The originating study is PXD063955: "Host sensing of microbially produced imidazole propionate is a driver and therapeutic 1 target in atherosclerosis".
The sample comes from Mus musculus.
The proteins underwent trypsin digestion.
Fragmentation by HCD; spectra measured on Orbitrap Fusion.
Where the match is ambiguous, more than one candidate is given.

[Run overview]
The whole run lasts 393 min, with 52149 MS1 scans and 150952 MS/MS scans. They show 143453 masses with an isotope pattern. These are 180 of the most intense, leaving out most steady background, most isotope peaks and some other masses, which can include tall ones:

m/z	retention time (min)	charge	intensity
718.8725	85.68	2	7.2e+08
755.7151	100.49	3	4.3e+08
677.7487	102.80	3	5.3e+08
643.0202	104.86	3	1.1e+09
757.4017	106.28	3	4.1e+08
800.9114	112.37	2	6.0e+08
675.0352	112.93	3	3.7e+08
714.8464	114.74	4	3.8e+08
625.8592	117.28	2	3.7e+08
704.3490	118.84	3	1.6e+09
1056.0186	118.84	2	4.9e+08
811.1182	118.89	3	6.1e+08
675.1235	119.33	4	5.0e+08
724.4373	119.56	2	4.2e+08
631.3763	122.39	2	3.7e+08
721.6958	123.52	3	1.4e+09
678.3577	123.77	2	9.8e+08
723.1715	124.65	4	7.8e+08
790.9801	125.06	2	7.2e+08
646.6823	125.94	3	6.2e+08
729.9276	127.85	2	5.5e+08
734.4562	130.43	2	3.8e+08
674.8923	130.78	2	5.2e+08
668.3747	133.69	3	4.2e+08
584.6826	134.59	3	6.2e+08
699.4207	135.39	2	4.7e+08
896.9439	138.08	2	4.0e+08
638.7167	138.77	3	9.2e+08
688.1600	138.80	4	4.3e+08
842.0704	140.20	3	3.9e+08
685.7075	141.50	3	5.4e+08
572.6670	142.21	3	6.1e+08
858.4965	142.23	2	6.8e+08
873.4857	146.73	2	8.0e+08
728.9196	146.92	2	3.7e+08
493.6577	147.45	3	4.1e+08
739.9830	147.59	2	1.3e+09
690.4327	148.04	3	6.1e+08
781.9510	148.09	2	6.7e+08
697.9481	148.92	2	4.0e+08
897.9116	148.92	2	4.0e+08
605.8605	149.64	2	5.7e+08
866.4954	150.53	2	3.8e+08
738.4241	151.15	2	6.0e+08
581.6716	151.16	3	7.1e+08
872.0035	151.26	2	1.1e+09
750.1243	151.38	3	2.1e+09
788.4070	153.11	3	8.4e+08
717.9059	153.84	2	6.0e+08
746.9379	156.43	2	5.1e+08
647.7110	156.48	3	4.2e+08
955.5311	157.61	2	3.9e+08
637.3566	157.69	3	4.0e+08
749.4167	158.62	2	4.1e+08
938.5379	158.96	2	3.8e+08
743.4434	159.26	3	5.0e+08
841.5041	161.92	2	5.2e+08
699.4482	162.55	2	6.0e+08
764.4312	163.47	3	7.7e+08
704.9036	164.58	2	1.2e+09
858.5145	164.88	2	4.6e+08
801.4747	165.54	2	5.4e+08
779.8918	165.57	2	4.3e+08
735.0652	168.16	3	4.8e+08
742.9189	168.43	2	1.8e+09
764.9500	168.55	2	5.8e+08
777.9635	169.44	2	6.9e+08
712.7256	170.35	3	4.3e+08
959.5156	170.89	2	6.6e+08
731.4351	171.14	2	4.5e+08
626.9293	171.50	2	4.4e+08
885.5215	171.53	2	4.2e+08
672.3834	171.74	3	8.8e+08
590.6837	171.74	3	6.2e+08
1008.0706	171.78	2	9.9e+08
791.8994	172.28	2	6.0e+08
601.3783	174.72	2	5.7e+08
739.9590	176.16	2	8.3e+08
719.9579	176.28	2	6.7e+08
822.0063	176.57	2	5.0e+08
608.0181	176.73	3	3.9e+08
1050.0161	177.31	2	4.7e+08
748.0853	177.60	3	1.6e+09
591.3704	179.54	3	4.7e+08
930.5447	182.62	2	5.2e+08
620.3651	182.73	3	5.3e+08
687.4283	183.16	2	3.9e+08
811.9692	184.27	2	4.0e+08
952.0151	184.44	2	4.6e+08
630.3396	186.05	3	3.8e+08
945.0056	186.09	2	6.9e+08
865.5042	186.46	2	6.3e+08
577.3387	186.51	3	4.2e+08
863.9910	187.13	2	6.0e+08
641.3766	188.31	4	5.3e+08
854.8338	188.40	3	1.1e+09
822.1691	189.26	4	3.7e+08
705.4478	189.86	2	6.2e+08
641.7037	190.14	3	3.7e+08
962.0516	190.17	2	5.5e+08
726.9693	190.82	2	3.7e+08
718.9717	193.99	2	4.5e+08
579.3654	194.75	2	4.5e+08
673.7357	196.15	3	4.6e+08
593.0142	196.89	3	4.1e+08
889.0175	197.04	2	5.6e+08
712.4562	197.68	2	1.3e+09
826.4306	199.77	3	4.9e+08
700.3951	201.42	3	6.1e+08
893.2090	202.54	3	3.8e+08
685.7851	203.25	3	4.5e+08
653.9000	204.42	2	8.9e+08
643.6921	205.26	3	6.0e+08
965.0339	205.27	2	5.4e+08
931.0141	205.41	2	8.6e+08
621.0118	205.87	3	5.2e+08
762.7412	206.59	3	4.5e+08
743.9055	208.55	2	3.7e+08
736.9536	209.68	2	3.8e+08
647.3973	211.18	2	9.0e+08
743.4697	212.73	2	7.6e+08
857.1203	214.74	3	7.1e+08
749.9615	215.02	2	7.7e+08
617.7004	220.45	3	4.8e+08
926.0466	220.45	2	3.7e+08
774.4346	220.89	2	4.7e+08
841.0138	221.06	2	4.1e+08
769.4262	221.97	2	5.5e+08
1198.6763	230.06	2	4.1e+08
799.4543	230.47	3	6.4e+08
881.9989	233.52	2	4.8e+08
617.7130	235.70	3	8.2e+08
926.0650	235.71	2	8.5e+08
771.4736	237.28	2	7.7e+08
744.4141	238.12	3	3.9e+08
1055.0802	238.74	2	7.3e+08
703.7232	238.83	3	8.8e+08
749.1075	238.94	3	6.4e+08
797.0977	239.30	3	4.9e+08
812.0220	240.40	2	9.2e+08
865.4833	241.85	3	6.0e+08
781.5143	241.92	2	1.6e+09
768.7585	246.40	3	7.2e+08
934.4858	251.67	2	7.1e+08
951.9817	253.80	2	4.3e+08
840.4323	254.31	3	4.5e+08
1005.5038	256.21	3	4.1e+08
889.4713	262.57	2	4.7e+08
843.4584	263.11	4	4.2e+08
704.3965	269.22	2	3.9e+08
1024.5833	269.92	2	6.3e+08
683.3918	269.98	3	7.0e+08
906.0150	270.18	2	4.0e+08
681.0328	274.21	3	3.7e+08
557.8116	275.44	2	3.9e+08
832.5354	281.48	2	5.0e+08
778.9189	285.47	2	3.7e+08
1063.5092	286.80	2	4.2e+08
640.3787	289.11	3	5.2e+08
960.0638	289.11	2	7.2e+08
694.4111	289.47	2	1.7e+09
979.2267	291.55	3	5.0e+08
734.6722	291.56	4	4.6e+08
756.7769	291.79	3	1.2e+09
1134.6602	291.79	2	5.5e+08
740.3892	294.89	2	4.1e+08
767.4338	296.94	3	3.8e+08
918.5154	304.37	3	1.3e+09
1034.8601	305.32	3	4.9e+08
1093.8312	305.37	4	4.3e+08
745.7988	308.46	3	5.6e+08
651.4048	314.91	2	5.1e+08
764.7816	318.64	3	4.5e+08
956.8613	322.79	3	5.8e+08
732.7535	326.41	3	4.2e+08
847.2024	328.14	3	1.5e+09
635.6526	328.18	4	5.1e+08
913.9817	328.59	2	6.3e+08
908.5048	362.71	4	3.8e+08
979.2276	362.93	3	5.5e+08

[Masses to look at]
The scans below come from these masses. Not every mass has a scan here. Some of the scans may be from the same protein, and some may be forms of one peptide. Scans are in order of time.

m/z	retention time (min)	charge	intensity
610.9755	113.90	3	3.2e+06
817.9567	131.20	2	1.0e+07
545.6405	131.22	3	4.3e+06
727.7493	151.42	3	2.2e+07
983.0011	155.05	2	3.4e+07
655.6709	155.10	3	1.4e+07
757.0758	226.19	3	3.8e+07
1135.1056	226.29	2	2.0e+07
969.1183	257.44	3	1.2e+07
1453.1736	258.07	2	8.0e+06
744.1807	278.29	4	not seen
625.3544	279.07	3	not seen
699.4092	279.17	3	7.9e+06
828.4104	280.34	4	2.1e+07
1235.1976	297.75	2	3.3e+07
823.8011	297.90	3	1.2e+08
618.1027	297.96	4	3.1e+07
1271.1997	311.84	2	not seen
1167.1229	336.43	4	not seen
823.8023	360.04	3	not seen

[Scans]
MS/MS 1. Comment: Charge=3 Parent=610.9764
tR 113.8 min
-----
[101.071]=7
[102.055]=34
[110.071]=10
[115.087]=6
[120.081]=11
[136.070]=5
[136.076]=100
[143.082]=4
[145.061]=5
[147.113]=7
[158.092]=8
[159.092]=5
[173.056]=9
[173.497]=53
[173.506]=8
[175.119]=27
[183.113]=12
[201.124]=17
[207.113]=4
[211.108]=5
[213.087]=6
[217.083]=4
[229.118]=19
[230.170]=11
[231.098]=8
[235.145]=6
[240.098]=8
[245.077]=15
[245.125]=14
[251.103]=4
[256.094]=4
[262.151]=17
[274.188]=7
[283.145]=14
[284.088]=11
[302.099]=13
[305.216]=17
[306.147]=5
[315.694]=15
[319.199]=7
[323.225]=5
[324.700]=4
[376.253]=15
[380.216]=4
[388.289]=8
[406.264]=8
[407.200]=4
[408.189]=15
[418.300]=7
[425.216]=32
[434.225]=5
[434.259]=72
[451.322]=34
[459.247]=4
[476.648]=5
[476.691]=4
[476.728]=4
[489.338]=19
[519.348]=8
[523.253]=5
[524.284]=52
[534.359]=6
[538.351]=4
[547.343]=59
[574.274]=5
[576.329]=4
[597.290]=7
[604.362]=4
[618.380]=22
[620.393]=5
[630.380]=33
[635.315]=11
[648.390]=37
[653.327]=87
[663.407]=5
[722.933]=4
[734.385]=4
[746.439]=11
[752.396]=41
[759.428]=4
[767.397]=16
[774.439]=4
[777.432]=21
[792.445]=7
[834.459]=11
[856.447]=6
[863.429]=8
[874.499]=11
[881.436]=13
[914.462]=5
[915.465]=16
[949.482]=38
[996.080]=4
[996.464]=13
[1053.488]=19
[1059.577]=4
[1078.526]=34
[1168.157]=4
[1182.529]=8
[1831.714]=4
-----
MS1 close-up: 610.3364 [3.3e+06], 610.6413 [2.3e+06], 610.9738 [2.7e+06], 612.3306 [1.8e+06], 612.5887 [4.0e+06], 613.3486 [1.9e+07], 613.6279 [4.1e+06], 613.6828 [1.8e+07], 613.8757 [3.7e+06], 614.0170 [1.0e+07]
Assignments:
136.076	imm. Y
653.327	y5
434.259	b1
547.343	b2
524.284	y4
752.396	y6
949.482	b6
648.390	b3
102.055	imm. E
1078.526	b7
630.380	b3-H2O
425.216	y3
175.119	y1
777.432	b4
229.118	int(EV)
1053.488	y9
201.124	int(EV-CO)
262.151	y2
305.216	whole tag
915.465	precursor++
408.189	y3-NH3
245.077	int(DE)
245.125	y2-NH3
302.099	int(EGD)
996.464	y8
881.436	y7
635.315	y5-H2O
284.088	int(EGD-H2O)
834.459	b5
173.056	int(GD)
406.264	a1
519.348	a2
158.092	y1-NH3
1182.529	y10
863.429	y7-H2O
231.098	int(TE)
213.087	int(TE-H2O)
145.061	int(GD-CO)
620.393	a3
211.108	int(EV-H2O)
251.103	int(YS)
759.428	b4-H2O
734.385	y6-H2O
217.083	int(DE-CO)
Suggested sequence: [+304.2071]-EITEGDEVEVYSR at M+1
Posterior probability: 99%
Protein: RNA-binding protein FXR2 (Fxr2, Q9WVR4)

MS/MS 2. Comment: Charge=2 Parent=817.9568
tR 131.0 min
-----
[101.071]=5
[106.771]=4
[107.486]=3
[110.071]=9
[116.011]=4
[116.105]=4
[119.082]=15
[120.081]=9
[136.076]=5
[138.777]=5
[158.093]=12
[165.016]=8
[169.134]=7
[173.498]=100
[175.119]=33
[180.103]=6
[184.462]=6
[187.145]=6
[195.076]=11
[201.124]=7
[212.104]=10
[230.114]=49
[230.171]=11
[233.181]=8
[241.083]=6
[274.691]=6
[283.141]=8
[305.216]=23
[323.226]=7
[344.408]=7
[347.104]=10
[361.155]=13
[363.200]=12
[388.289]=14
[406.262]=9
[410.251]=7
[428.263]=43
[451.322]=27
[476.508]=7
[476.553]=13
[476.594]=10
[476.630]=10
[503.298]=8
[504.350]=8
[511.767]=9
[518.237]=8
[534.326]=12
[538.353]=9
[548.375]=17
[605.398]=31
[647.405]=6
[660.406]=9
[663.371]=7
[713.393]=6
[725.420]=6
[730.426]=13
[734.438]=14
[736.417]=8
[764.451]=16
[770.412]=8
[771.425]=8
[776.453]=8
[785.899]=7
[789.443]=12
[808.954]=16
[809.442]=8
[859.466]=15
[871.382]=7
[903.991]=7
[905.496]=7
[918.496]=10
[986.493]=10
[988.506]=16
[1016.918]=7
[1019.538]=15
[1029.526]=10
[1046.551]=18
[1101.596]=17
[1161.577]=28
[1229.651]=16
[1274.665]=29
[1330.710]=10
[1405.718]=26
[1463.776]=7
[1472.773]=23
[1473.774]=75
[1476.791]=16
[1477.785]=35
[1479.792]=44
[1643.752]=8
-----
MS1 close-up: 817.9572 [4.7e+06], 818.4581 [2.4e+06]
Assignments:
175.119	y1
305.216	whole tag
1101.596	y9
1229.651	y10
808.954	precursor-H2O++
988.506	y8
1019.538	b6
859.466	y7
730.426	y6
158.093	y1-NH3
534.326	b2
1330.710	b9-NH3
406.262	b1
776.453	b4
809.442	precursor-NH3++
503.298	y4
905.496	b5
647.405	b3
713.393	y6-NH3
101.071	imm. Q
Suggested sequence: [+304.2071]-TQLEENISQLR
Posterior probability: 99%
Protein: MICOS complex subunit Mic26 (Apoo, Q9DCZ4)

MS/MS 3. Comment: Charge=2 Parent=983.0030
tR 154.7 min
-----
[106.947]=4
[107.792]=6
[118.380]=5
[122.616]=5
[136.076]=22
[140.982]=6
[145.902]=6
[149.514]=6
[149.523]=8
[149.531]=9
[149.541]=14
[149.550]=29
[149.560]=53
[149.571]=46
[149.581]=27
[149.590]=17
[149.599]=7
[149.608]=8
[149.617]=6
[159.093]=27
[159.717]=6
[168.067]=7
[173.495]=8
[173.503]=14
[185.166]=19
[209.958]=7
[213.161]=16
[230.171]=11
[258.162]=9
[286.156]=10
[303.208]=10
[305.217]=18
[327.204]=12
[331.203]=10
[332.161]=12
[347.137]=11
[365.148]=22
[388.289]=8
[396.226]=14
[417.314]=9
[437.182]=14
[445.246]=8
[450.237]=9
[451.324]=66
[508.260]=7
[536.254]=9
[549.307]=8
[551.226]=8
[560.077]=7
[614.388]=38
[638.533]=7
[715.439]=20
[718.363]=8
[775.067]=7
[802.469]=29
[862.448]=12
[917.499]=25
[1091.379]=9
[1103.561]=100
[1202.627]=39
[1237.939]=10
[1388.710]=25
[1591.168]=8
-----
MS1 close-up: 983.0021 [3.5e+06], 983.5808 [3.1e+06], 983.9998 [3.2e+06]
Assignments:
1103.561	y7
451.324	y1
1202.627	y8
614.388	y2
802.469	y4
159.093	imm. W
1388.710	y9
917.499	y5
365.148	int(NSY)
136.076	imm. Y
715.439	y3
185.166	a2
305.217	whole tag
213.161	b2
437.182	int(SYW)
396.226	b4-H2O
327.204	b3
862.448	b7
347.137	int(NSY-H2O)
286.156	int(WV)
258.162	int(WV-CO)
536.254	int(SYWV)
551.226	int(NSYW)
Suggested sequence: VLNSYWVGEDSTYK[+304.2071]
Posterior probability: 99%
Protein: Large ribosomal subunit protein eL15 (Rpl15, Q9CZM2)

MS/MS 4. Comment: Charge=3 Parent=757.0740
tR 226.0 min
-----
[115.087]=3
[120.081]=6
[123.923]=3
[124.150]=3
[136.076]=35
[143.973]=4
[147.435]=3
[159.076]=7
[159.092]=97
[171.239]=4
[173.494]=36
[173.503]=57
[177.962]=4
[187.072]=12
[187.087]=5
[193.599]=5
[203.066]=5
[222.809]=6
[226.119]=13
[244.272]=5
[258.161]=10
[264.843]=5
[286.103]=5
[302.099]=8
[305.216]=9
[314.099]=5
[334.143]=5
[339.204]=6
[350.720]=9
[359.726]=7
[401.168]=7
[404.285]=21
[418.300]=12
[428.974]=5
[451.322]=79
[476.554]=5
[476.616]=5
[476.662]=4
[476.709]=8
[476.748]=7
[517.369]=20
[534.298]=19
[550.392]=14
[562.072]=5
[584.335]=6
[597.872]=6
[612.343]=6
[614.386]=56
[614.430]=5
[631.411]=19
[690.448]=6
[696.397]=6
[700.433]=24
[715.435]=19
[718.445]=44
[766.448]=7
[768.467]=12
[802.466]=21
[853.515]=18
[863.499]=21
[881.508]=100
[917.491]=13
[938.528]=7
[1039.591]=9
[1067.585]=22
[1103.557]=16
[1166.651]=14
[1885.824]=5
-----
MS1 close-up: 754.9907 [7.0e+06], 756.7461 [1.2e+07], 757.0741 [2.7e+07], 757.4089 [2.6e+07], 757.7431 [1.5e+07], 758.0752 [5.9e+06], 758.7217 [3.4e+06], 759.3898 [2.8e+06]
Relative to scan 3, the neutral mass is about 304.21 Da heavier. Shared peaks include scan 3's y1, y2, y3, y4, y5 and y7. Moved by the same mass: that scan's b2 to 517.369, b3 to 631.411, b7 to 1166.651.
Assignments:
881.508	b5
159.092	imm. W
451.322	y1
614.386	y2
718.445	b4
136.076	imm. Y
700.433	b4-H2O
1067.585	b6
404.285	b1
802.466	y4
863.499	b5-H2O
517.369	b2
631.411	b3
715.435	y3
853.515	a5
1103.557	y7
1166.651	b7
917.491	y5
187.072	int(GE)
1039.591	a6
305.216	whole tag
302.099	int(GED)
159.076	int(GE-CO)
401.168	int(VGED)
690.448	a4
203.066	int(DS)
Suggested sequence: [+304.2071]-VLNSYWVGEDSTYK[+304.2071]
Posterior probability: 99%
Protein: Large ribosomal subunit protein eL15 (Rpl15, Q9CZM2)

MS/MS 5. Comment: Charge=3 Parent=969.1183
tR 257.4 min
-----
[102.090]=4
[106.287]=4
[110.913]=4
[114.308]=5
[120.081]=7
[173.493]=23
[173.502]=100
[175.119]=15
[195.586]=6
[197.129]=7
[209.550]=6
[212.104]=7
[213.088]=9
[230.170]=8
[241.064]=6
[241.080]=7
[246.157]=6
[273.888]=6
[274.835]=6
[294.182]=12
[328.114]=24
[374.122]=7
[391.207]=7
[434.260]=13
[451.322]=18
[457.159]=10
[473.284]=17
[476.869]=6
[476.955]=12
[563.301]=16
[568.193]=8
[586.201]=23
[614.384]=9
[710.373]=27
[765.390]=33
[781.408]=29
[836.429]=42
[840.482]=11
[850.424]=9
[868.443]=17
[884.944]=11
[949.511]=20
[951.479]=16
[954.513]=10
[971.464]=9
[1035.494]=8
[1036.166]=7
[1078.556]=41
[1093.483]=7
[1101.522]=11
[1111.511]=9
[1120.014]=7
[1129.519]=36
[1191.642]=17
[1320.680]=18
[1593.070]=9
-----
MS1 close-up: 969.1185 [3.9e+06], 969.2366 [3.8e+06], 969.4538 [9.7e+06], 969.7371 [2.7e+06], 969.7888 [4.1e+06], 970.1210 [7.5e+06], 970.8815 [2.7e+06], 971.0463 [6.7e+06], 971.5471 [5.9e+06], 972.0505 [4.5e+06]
Assignments:
836.429	y7
1078.556	y9
1129.519	b7
765.390	y6
781.408	b4
710.373	b3
328.114	int(PDD)
586.201	int(PDDEE)
949.511	y8
1320.680	y11
473.284	y4
1191.642	y10
868.443	b5
951.479	b6-H2O
563.301	b2
175.119	y1
434.260	b1
1101.522	a7
457.159	int(PDDE)
213.088	int(PD)
850.424	b5-H2O
1111.511	b7-H2O
120.081	imm. F
374.122	int(DEE)
246.157	y2
Suggested sequence: [+304.2071]-EEFASTC[+57.0215]PDDEEIELAYEQVAR
Posterior probability: 99%
Protein: Chloride intracellular channel protein 1 (Clic1, Q9Z1Q5)

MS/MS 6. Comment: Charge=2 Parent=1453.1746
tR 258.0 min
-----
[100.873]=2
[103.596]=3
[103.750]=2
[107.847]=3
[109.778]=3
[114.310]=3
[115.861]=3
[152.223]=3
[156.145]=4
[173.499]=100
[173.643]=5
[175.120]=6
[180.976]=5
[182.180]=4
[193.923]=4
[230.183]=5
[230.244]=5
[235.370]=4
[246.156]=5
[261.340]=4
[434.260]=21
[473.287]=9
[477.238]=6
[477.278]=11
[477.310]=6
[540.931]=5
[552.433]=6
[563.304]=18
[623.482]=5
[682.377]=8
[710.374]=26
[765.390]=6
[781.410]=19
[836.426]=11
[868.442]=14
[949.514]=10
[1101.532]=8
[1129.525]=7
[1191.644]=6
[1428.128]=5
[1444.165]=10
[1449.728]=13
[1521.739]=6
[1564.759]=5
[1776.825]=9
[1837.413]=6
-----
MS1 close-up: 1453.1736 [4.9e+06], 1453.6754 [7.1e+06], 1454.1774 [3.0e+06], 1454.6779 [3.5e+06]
The same neutral mass as scan 5, in a different charge state. Shared peaks include scan 5's b7, y1, y2, y4, y6, y7, y8 and y10.
Assignments:
710.374	b3
434.260	b1
781.410	b4
563.304	b2
868.442	b5
1449.728	y12
836.426	y7
949.514	y8
1444.165	precursor-H2O++
1776.825	y15
473.287	y4
682.377	a3
1101.532	a7
1129.525	b7
765.390	y6
175.120	y1
1191.644	y10
477.238	int(ELAY)
1564.759	y13
246.156	y2
Suggested sequence: [+304.2071]-EEFASTC[+57.0215]PDDEEIELAYEQVAR
Posterior probability: 99%
Protein: Chloride intracellular channel protein 1 (Clic1, Q9Z1Q5)

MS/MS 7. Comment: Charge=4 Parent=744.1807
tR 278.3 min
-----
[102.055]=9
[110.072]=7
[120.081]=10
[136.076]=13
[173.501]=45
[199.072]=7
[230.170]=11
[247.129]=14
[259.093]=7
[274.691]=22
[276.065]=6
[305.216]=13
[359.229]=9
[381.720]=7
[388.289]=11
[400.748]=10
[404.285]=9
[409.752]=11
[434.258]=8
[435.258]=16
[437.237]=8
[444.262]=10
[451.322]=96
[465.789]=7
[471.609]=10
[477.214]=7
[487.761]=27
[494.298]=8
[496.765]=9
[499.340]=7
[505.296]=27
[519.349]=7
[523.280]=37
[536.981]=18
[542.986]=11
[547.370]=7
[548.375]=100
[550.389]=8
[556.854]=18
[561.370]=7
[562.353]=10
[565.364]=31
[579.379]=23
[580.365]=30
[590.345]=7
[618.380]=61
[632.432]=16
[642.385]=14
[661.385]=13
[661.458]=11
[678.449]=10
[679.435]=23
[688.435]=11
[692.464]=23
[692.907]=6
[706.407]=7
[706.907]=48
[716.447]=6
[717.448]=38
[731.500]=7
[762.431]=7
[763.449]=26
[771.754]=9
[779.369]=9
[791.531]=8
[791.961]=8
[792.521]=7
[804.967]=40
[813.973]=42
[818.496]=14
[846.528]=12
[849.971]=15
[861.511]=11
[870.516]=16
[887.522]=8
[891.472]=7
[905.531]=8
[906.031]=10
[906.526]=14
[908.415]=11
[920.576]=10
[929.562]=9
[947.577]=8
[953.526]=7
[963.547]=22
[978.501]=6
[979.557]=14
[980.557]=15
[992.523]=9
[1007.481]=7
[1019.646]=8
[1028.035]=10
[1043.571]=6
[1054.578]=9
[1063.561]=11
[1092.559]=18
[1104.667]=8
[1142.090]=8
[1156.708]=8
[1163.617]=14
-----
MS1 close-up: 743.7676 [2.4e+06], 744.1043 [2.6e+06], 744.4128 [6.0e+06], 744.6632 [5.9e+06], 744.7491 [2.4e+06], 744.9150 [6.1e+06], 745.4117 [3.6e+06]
Assignments:
548.375	y2
451.322	y1
706.907	b7++
813.973	b9++
804.967	b9-H2O++
763.449	b8++
274.691	y2++
963.547	b12++
556.854	b4++
870.516	b10++
906.526	b11++ iso1
642.385	b6++
305.216	whole tag
661.458	y3
861.511	b10-H2O++
120.081	imm. F
906.031	b11++
102.055	imm. E
499.340	b3++
1043.571	b13++
Suggested sequence: [+304.2071]-K[+304.2071]FLDGNELTLADC[+57.0215]NLLPK[+304.2071]
Posterior probability: 99%
Protein: Chloride intracellular channel protein 1 (Clic1, Q9Z1Q5)
Likely co-fragmented peptide: [+304.2071]-EAIVTSEELGQDLEHVEVLQK[+304.2071] (4+, m/z 744.41): b2 505.296, y2 579.379, b3 618.380, y3 692.464, b4 717.448, y4 791.531, b5 818.496, b6 905.531, y5 920.576, y6 1019.646, y7 1156.708, b8 1163.617

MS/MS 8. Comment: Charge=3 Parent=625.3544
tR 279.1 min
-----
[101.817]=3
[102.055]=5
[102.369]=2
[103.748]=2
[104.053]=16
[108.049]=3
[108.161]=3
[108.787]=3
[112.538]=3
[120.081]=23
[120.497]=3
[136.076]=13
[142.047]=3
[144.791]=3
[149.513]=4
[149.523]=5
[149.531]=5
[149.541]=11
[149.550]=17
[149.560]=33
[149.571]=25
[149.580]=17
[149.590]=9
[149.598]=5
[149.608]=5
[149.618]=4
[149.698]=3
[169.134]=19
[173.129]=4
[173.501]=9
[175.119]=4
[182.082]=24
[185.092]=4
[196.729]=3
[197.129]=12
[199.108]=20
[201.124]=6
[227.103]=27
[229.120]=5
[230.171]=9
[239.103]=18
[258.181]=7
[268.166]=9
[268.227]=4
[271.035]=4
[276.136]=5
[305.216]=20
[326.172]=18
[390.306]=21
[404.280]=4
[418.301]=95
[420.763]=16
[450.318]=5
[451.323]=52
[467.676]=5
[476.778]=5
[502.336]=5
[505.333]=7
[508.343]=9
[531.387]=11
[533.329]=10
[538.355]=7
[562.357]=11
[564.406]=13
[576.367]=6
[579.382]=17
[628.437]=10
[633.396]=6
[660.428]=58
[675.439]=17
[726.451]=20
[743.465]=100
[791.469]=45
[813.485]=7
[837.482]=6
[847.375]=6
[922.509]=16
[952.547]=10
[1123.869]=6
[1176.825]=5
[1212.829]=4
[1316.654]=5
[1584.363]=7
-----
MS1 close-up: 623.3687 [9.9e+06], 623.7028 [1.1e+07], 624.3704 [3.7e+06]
Assignments:
418.301	b1
660.428	b3
451.323	y1
791.469	b4
120.081	imm. F
390.306	a1
726.451	y3
305.216	whole tag
579.382	y2
104.053	imm. M
922.509	b5
531.387	b2
562.357	y2-NH3
952.547	y5
837.482	y4-H2O
102.055	imm. E
476.778	y5++
Suggested sequence: [+304.2071]-IIEMMPEFQK[+304.2071]
Posterior probability: 99%
Protein: Cytosolic 5'-nucleotidase 3A (Nt5c3a, Q9D020)

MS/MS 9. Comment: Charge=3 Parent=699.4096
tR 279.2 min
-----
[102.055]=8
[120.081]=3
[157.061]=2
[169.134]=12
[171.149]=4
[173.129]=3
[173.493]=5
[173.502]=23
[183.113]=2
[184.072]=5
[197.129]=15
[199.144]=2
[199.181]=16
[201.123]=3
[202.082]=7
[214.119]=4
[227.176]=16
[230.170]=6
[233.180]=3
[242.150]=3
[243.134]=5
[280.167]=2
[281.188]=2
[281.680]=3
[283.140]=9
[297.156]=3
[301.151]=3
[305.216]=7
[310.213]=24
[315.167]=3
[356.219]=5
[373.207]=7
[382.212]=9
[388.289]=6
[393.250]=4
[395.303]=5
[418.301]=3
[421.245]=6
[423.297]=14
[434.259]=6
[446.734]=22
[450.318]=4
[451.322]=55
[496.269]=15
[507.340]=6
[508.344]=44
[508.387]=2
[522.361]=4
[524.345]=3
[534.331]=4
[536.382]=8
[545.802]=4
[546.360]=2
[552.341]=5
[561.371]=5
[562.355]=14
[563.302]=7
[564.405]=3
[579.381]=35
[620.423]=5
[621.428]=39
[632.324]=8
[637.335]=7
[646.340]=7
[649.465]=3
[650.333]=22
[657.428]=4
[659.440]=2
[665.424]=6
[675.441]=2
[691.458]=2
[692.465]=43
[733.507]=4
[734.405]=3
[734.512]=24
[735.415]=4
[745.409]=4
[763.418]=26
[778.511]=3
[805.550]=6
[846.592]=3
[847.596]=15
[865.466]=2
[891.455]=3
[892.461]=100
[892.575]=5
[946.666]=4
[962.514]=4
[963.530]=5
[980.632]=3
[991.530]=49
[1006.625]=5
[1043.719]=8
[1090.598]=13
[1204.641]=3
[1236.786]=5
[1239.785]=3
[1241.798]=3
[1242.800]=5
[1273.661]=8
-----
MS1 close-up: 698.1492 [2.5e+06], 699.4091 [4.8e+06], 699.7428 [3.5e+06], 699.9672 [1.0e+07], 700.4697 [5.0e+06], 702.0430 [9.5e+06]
Assignments:
892.461	b5
451.322	y1
991.530	b6
692.465	y3
579.381	y2
763.418	b4
650.333	b3
199.181	int(IL-CO)
227.176	int(IL)
562.355	y2-NH3
1090.598	b7
283.140	int(VNS-H2O)
1273.661	b9-H2O
102.055	imm. E
632.324	b3-H2O
305.216	whole tag
202.082	int(NS)
563.302	b2
805.550	y4
434.259	b1
243.134	int(LE)
892.575	y5
1006.625	y6
184.072	int(NS-H2O)
561.371	y2-H2O
963.530	a6
745.409	b4-H2O
214.119	int(VN)
171.149	int(VV-CO)
201.123	int(SL)
301.151	int(VNS)
242.150	int(LQ)
1204.641	b8
297.156	int(NSI-H2O)
315.167	int(NSI)
173.129	int(SL-CO)
281.680	y2-NH3++
675.441	y3-NH3
199.144	int(VV)
183.113	int(SL-H2O)
Suggested sequence: [+304.2071]-EESLEVVNSILQK[+304.2071]
Posterior probability: 99%
Protein: Cytosolic 5'-nucleotidase 3A (Nt5c3a, Q9D020)

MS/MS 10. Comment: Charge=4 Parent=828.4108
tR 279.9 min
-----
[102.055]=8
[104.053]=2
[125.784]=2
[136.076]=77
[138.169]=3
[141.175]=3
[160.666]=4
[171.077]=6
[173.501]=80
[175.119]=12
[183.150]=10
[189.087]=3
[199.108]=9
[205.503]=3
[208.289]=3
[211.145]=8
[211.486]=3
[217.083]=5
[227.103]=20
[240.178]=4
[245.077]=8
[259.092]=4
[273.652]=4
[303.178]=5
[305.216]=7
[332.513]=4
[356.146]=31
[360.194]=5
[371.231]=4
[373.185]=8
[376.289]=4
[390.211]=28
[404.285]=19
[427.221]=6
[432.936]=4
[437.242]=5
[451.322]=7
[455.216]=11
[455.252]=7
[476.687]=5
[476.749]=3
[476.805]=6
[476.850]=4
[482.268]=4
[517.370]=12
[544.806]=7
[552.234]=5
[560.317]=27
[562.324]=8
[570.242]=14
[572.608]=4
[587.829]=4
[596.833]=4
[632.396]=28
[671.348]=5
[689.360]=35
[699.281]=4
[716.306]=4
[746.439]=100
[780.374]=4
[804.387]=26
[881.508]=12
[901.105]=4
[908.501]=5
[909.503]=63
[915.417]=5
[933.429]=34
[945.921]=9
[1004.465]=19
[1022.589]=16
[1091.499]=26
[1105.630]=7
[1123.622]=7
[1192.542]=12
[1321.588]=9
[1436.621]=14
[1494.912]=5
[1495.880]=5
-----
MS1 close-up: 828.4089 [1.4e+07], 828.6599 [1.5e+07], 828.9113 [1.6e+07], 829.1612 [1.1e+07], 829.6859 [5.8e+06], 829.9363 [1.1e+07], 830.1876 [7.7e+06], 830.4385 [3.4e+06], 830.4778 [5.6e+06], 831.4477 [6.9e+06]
Assignments:
746.439	b4
136.076	imm. Y
909.503	b5
689.360	y6
933.429	y8
356.146	int(PEE)
390.211	y3
632.396	b3
560.317	y5
1091.499	y10
804.387	y7
227.103	int(PE)
404.285	b1
1004.465	y9
1022.589	b6
1436.621	y13
570.242	int(PEEVD)
175.119	y1
881.508	a5
1192.542	y11
517.370	b2
455.216	int(PEEV)
183.150	int(PL-CO)
199.108	int(PE-CO)
1321.588	y12
945.921	y17++
245.077	int(DE)
211.145	int(PL)
102.055	imm. E
373.185	y3-NH3
1105.630	b7-H2O
305.216	whole tag
171.077	int(TS-H2O)
915.417	y8-H2O
437.242	int(PLPE)
671.348	y6-H2O
303.178	y2
217.083	int(DE-CO)
699.281	int(PEEVDE)
376.289	a1
259.092	int(EE)
189.087	int(TS)
Suggested sequence: [+304.2071]-VLDNYLTSPLPEEVDETSAEDEGISQR
Posterior probability: 99%
Protein: Chloride intracellular channel protein 1 (Clic1, Q9Z1Q5)

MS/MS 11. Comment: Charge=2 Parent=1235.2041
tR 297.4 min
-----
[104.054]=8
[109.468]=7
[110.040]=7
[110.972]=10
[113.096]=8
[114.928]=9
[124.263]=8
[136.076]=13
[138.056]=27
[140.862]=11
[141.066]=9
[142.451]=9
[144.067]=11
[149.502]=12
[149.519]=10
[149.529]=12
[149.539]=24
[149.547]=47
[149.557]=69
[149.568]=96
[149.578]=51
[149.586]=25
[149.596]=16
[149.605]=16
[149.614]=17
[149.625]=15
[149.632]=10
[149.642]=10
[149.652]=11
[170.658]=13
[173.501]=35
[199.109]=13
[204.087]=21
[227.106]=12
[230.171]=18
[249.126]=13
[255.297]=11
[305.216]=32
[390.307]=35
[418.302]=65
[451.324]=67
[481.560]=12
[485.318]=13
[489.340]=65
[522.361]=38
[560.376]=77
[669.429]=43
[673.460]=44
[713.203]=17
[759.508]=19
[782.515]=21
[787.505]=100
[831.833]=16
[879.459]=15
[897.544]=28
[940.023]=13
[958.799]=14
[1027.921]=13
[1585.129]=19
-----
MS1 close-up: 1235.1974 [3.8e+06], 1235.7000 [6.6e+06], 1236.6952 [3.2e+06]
Assignments:
787.505	b5
560.376	b3
451.324	y1
418.302	b1
489.340	b2
673.460	b4
669.429	y3
522.361	y2
390.307	a1
305.216	whole tag
897.544	y5
782.515	y4
759.508	a5
Suggested sequence: [+304.2071]-LAALNPESNTSGLDIFAK[+304.2071]
Posterior probability: 90%
Protein: Chloride intracellular channel protein 1 (Clic1, Q9Z1Q5)

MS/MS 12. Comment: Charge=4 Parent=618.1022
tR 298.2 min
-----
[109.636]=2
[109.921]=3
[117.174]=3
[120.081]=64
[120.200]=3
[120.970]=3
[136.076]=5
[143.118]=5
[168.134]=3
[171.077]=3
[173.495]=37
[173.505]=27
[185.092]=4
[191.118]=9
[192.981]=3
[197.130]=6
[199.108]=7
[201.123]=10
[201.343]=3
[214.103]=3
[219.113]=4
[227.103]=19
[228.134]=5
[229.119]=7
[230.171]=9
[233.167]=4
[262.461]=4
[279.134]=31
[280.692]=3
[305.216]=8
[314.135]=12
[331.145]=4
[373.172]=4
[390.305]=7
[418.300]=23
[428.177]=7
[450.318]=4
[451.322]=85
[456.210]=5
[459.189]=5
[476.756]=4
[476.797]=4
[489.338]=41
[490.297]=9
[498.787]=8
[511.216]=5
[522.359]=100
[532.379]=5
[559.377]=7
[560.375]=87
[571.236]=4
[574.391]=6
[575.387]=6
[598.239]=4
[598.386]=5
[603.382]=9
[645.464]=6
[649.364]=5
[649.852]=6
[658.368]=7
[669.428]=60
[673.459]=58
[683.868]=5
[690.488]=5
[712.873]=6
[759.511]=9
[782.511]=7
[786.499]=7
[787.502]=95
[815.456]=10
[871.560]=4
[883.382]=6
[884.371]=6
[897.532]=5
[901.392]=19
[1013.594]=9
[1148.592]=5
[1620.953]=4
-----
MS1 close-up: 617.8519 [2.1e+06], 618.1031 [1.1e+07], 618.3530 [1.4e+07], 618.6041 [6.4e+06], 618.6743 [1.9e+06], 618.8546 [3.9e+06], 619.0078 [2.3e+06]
The same neutral mass as scan 11, at another charge. Shared peaks include that scan's b3, b4, b5, y1, y2, y3, y4 and y5.
Assignments:
522.359	y2
787.502	b5
560.375	b3
451.322	y1
120.081	imm. F
669.428	y3
673.459	b4
489.338	b2
418.300	b1
227.103	int(PE)
314.135	int(PES)
201.123	int(LD-CO)
191.118	int(FA-CO)
759.511	a5
1013.594	b7
305.216	whole tag
782.511	y4
428.177	int(NPES)
229.119	int(LD)
199.108	int(PE-CO)
390.305	a1
645.464	a4
228.134	int(LN)
532.379	a3
897.532	y5
219.113	int(FA)
373.172	int(SGLD)
Suggested sequence: [+304.2071]-LAALNPESNTSGLDIFAK[+304.2071]
Posterior probability: 99%
Protein: Chloride intracellular channel protein 1 (Clic1, Q9Z1Q5)

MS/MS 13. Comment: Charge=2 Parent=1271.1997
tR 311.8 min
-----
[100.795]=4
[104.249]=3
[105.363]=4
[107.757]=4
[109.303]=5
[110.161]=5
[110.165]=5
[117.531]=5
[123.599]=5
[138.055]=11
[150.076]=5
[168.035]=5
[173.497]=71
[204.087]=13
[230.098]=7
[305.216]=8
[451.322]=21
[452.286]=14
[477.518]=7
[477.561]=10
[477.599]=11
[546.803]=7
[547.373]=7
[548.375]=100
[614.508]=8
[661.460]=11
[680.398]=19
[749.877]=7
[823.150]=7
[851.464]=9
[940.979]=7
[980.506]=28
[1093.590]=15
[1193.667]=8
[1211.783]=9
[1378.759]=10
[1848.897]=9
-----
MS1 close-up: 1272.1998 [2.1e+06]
Against scan 7, this peptide measures about 432.31 Da lighter. The peaks in common include scan 7's y1, y2 and y3.
Assignments:
548.375	y2
980.506	b6
451.322	y1
680.398	b3
1093.590	b7
452.286	b1
661.460	y3
1378.759	b10
851.464	b5
305.216	whole tag
Suggested sequence: [+304.2071]-FLDGNELTLADC[+57.0215]NLLPK[+304.2071]
Posterior probability: 99%
Protein: Chloride intracellular channel protein 1 (Clic1, Q9Z1Q5)

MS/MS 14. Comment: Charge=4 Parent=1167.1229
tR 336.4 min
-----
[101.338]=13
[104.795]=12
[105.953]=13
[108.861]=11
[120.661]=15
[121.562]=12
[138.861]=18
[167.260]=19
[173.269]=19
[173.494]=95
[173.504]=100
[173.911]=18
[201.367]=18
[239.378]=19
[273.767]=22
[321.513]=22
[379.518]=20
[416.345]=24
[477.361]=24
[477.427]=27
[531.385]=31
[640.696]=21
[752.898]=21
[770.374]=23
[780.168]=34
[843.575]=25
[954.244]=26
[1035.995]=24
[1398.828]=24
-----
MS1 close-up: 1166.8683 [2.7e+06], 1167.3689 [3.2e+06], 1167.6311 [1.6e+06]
Assignments: nothing assigned
Suggested sequence: none found

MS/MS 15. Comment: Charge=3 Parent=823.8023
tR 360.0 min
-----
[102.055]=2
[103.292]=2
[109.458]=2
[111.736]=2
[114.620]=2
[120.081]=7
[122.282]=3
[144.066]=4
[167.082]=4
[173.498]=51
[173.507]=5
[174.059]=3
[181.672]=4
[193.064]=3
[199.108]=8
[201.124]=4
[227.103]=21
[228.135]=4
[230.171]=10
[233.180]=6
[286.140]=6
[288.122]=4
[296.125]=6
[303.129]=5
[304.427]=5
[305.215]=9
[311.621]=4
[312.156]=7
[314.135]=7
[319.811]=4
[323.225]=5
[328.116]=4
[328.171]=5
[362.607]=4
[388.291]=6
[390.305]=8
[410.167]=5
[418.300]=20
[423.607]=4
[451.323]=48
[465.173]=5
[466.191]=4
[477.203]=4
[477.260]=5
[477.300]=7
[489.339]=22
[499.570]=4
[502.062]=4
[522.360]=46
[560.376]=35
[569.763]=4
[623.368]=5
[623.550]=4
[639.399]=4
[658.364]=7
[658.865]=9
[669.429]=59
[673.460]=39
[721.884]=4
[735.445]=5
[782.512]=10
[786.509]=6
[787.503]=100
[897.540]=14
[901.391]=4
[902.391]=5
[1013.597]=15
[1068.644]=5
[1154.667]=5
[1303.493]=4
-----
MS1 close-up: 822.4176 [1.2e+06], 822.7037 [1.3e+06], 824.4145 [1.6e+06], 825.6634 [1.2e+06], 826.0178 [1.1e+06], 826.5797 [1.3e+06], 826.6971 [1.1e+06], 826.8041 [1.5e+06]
Same neutral mass as scan 12, at another charge, but 62 min later. Recurring here: scan 12's b4, b5, b7, y1, y2, y3, y4 and y5.
Assignments:
787.503	b5
669.429	y3
451.323	y1
522.360	y2
673.460	b4
560.376	b3
489.339	b2
227.103	int(PE)
418.300	b1
1013.597	b7
897.540	y5
782.512	y4
305.215	whole tag
390.305	a1
199.108	int(PE-CO)
314.135	int(PES)
120.081	imm. F
296.125	int(PES-H2O)
286.140	int(GLD)
303.129	int(SNT)
228.135	int(LN)
102.055	imm. E
Suggested sequence: [+304.2071]-LAALNPESNTSGLDIFAK[+304.2071]
Posterior probability: 99%
Protein: Chloride intracellular channel protein 1 (Clic1, Q9Z1Q5)

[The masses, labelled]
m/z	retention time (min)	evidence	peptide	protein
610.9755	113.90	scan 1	[+304.2071]-EITEGDEVEVYSR at M+1	Fxr2
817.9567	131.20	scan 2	[+304.2071]-TQLEENISQLR	Apoo
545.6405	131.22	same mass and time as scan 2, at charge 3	[+304.2071]-TQLEENISQLR	Apoo
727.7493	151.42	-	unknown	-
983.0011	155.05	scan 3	VLNSYWVGEDSTYK[+304.2071]	Rpl15
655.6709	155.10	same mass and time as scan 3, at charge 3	VLNSYWVGEDSTYK[+304.2071]	Rpl15
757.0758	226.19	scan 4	[+304.2071]-VLNSYWVGEDSTYK[+304.2071]	Rpl15
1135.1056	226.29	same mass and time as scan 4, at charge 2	[+304.2071]-VLNSYWVGEDSTYK[+304.2071]	Rpl15
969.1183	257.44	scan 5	[+304.2071]-EEFASTC[+57.0215]PDDEEIELAYEQVAR	Clic1
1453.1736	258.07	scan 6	[+304.2071]-EEFASTC[+57.0215]PDDEEIELAYEQVAR	Clic1
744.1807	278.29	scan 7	[+304.2071]-K[+304.2071]FLDGNELTLADC[+57.0215]NLLPK[+304.2071]	Clic1
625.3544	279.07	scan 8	[+304.2071]-IIEMMPEFQK[+304.2071]	Nt5c3a
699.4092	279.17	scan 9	[+304.2071]-EESLEVVNSILQK[+304.2071]	Nt5c3a
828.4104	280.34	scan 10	[+304.2071]-VLDNYLTSPLPEEVDETSAEDEGISQR	Clic1
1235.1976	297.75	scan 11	[+304.2071]-LAALNPESNTSGLDIFAK[+304.2071]	Clic1
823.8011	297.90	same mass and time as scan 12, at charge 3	[+304.2071]-LAALNPESNTSGLDIFAK[+304.2071]	Clic1
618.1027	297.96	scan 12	[+304.2071]-LAALNPESNTSGLDIFAK[+304.2071]	Clic1
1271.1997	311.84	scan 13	[+304.2071]-FLDGNELTLADC[+57.0215]NLLPK[+304.2071]	Clic1
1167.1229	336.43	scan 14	unknown	-
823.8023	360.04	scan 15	[+304.2071]-LAALNPESNTSGLDIFAK[+304.2071]	Clic1

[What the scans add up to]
- Scans 5, 6, 7, 10, 11, 12, 13 and 15: 5 peptides of Chloride intracellular channel protein 1 (Clic1, Q9Z1Q5). These scans cover residues 96-113, 139-183 and 217-238 of its 241 residues.
- Scans 8 and 9: 2 peptides of Cytosolic 5'-nucleotidase 3A (Nt5c3a, Q9D020). These scans cover residues 43-52 and 317-329 of its 331 residues.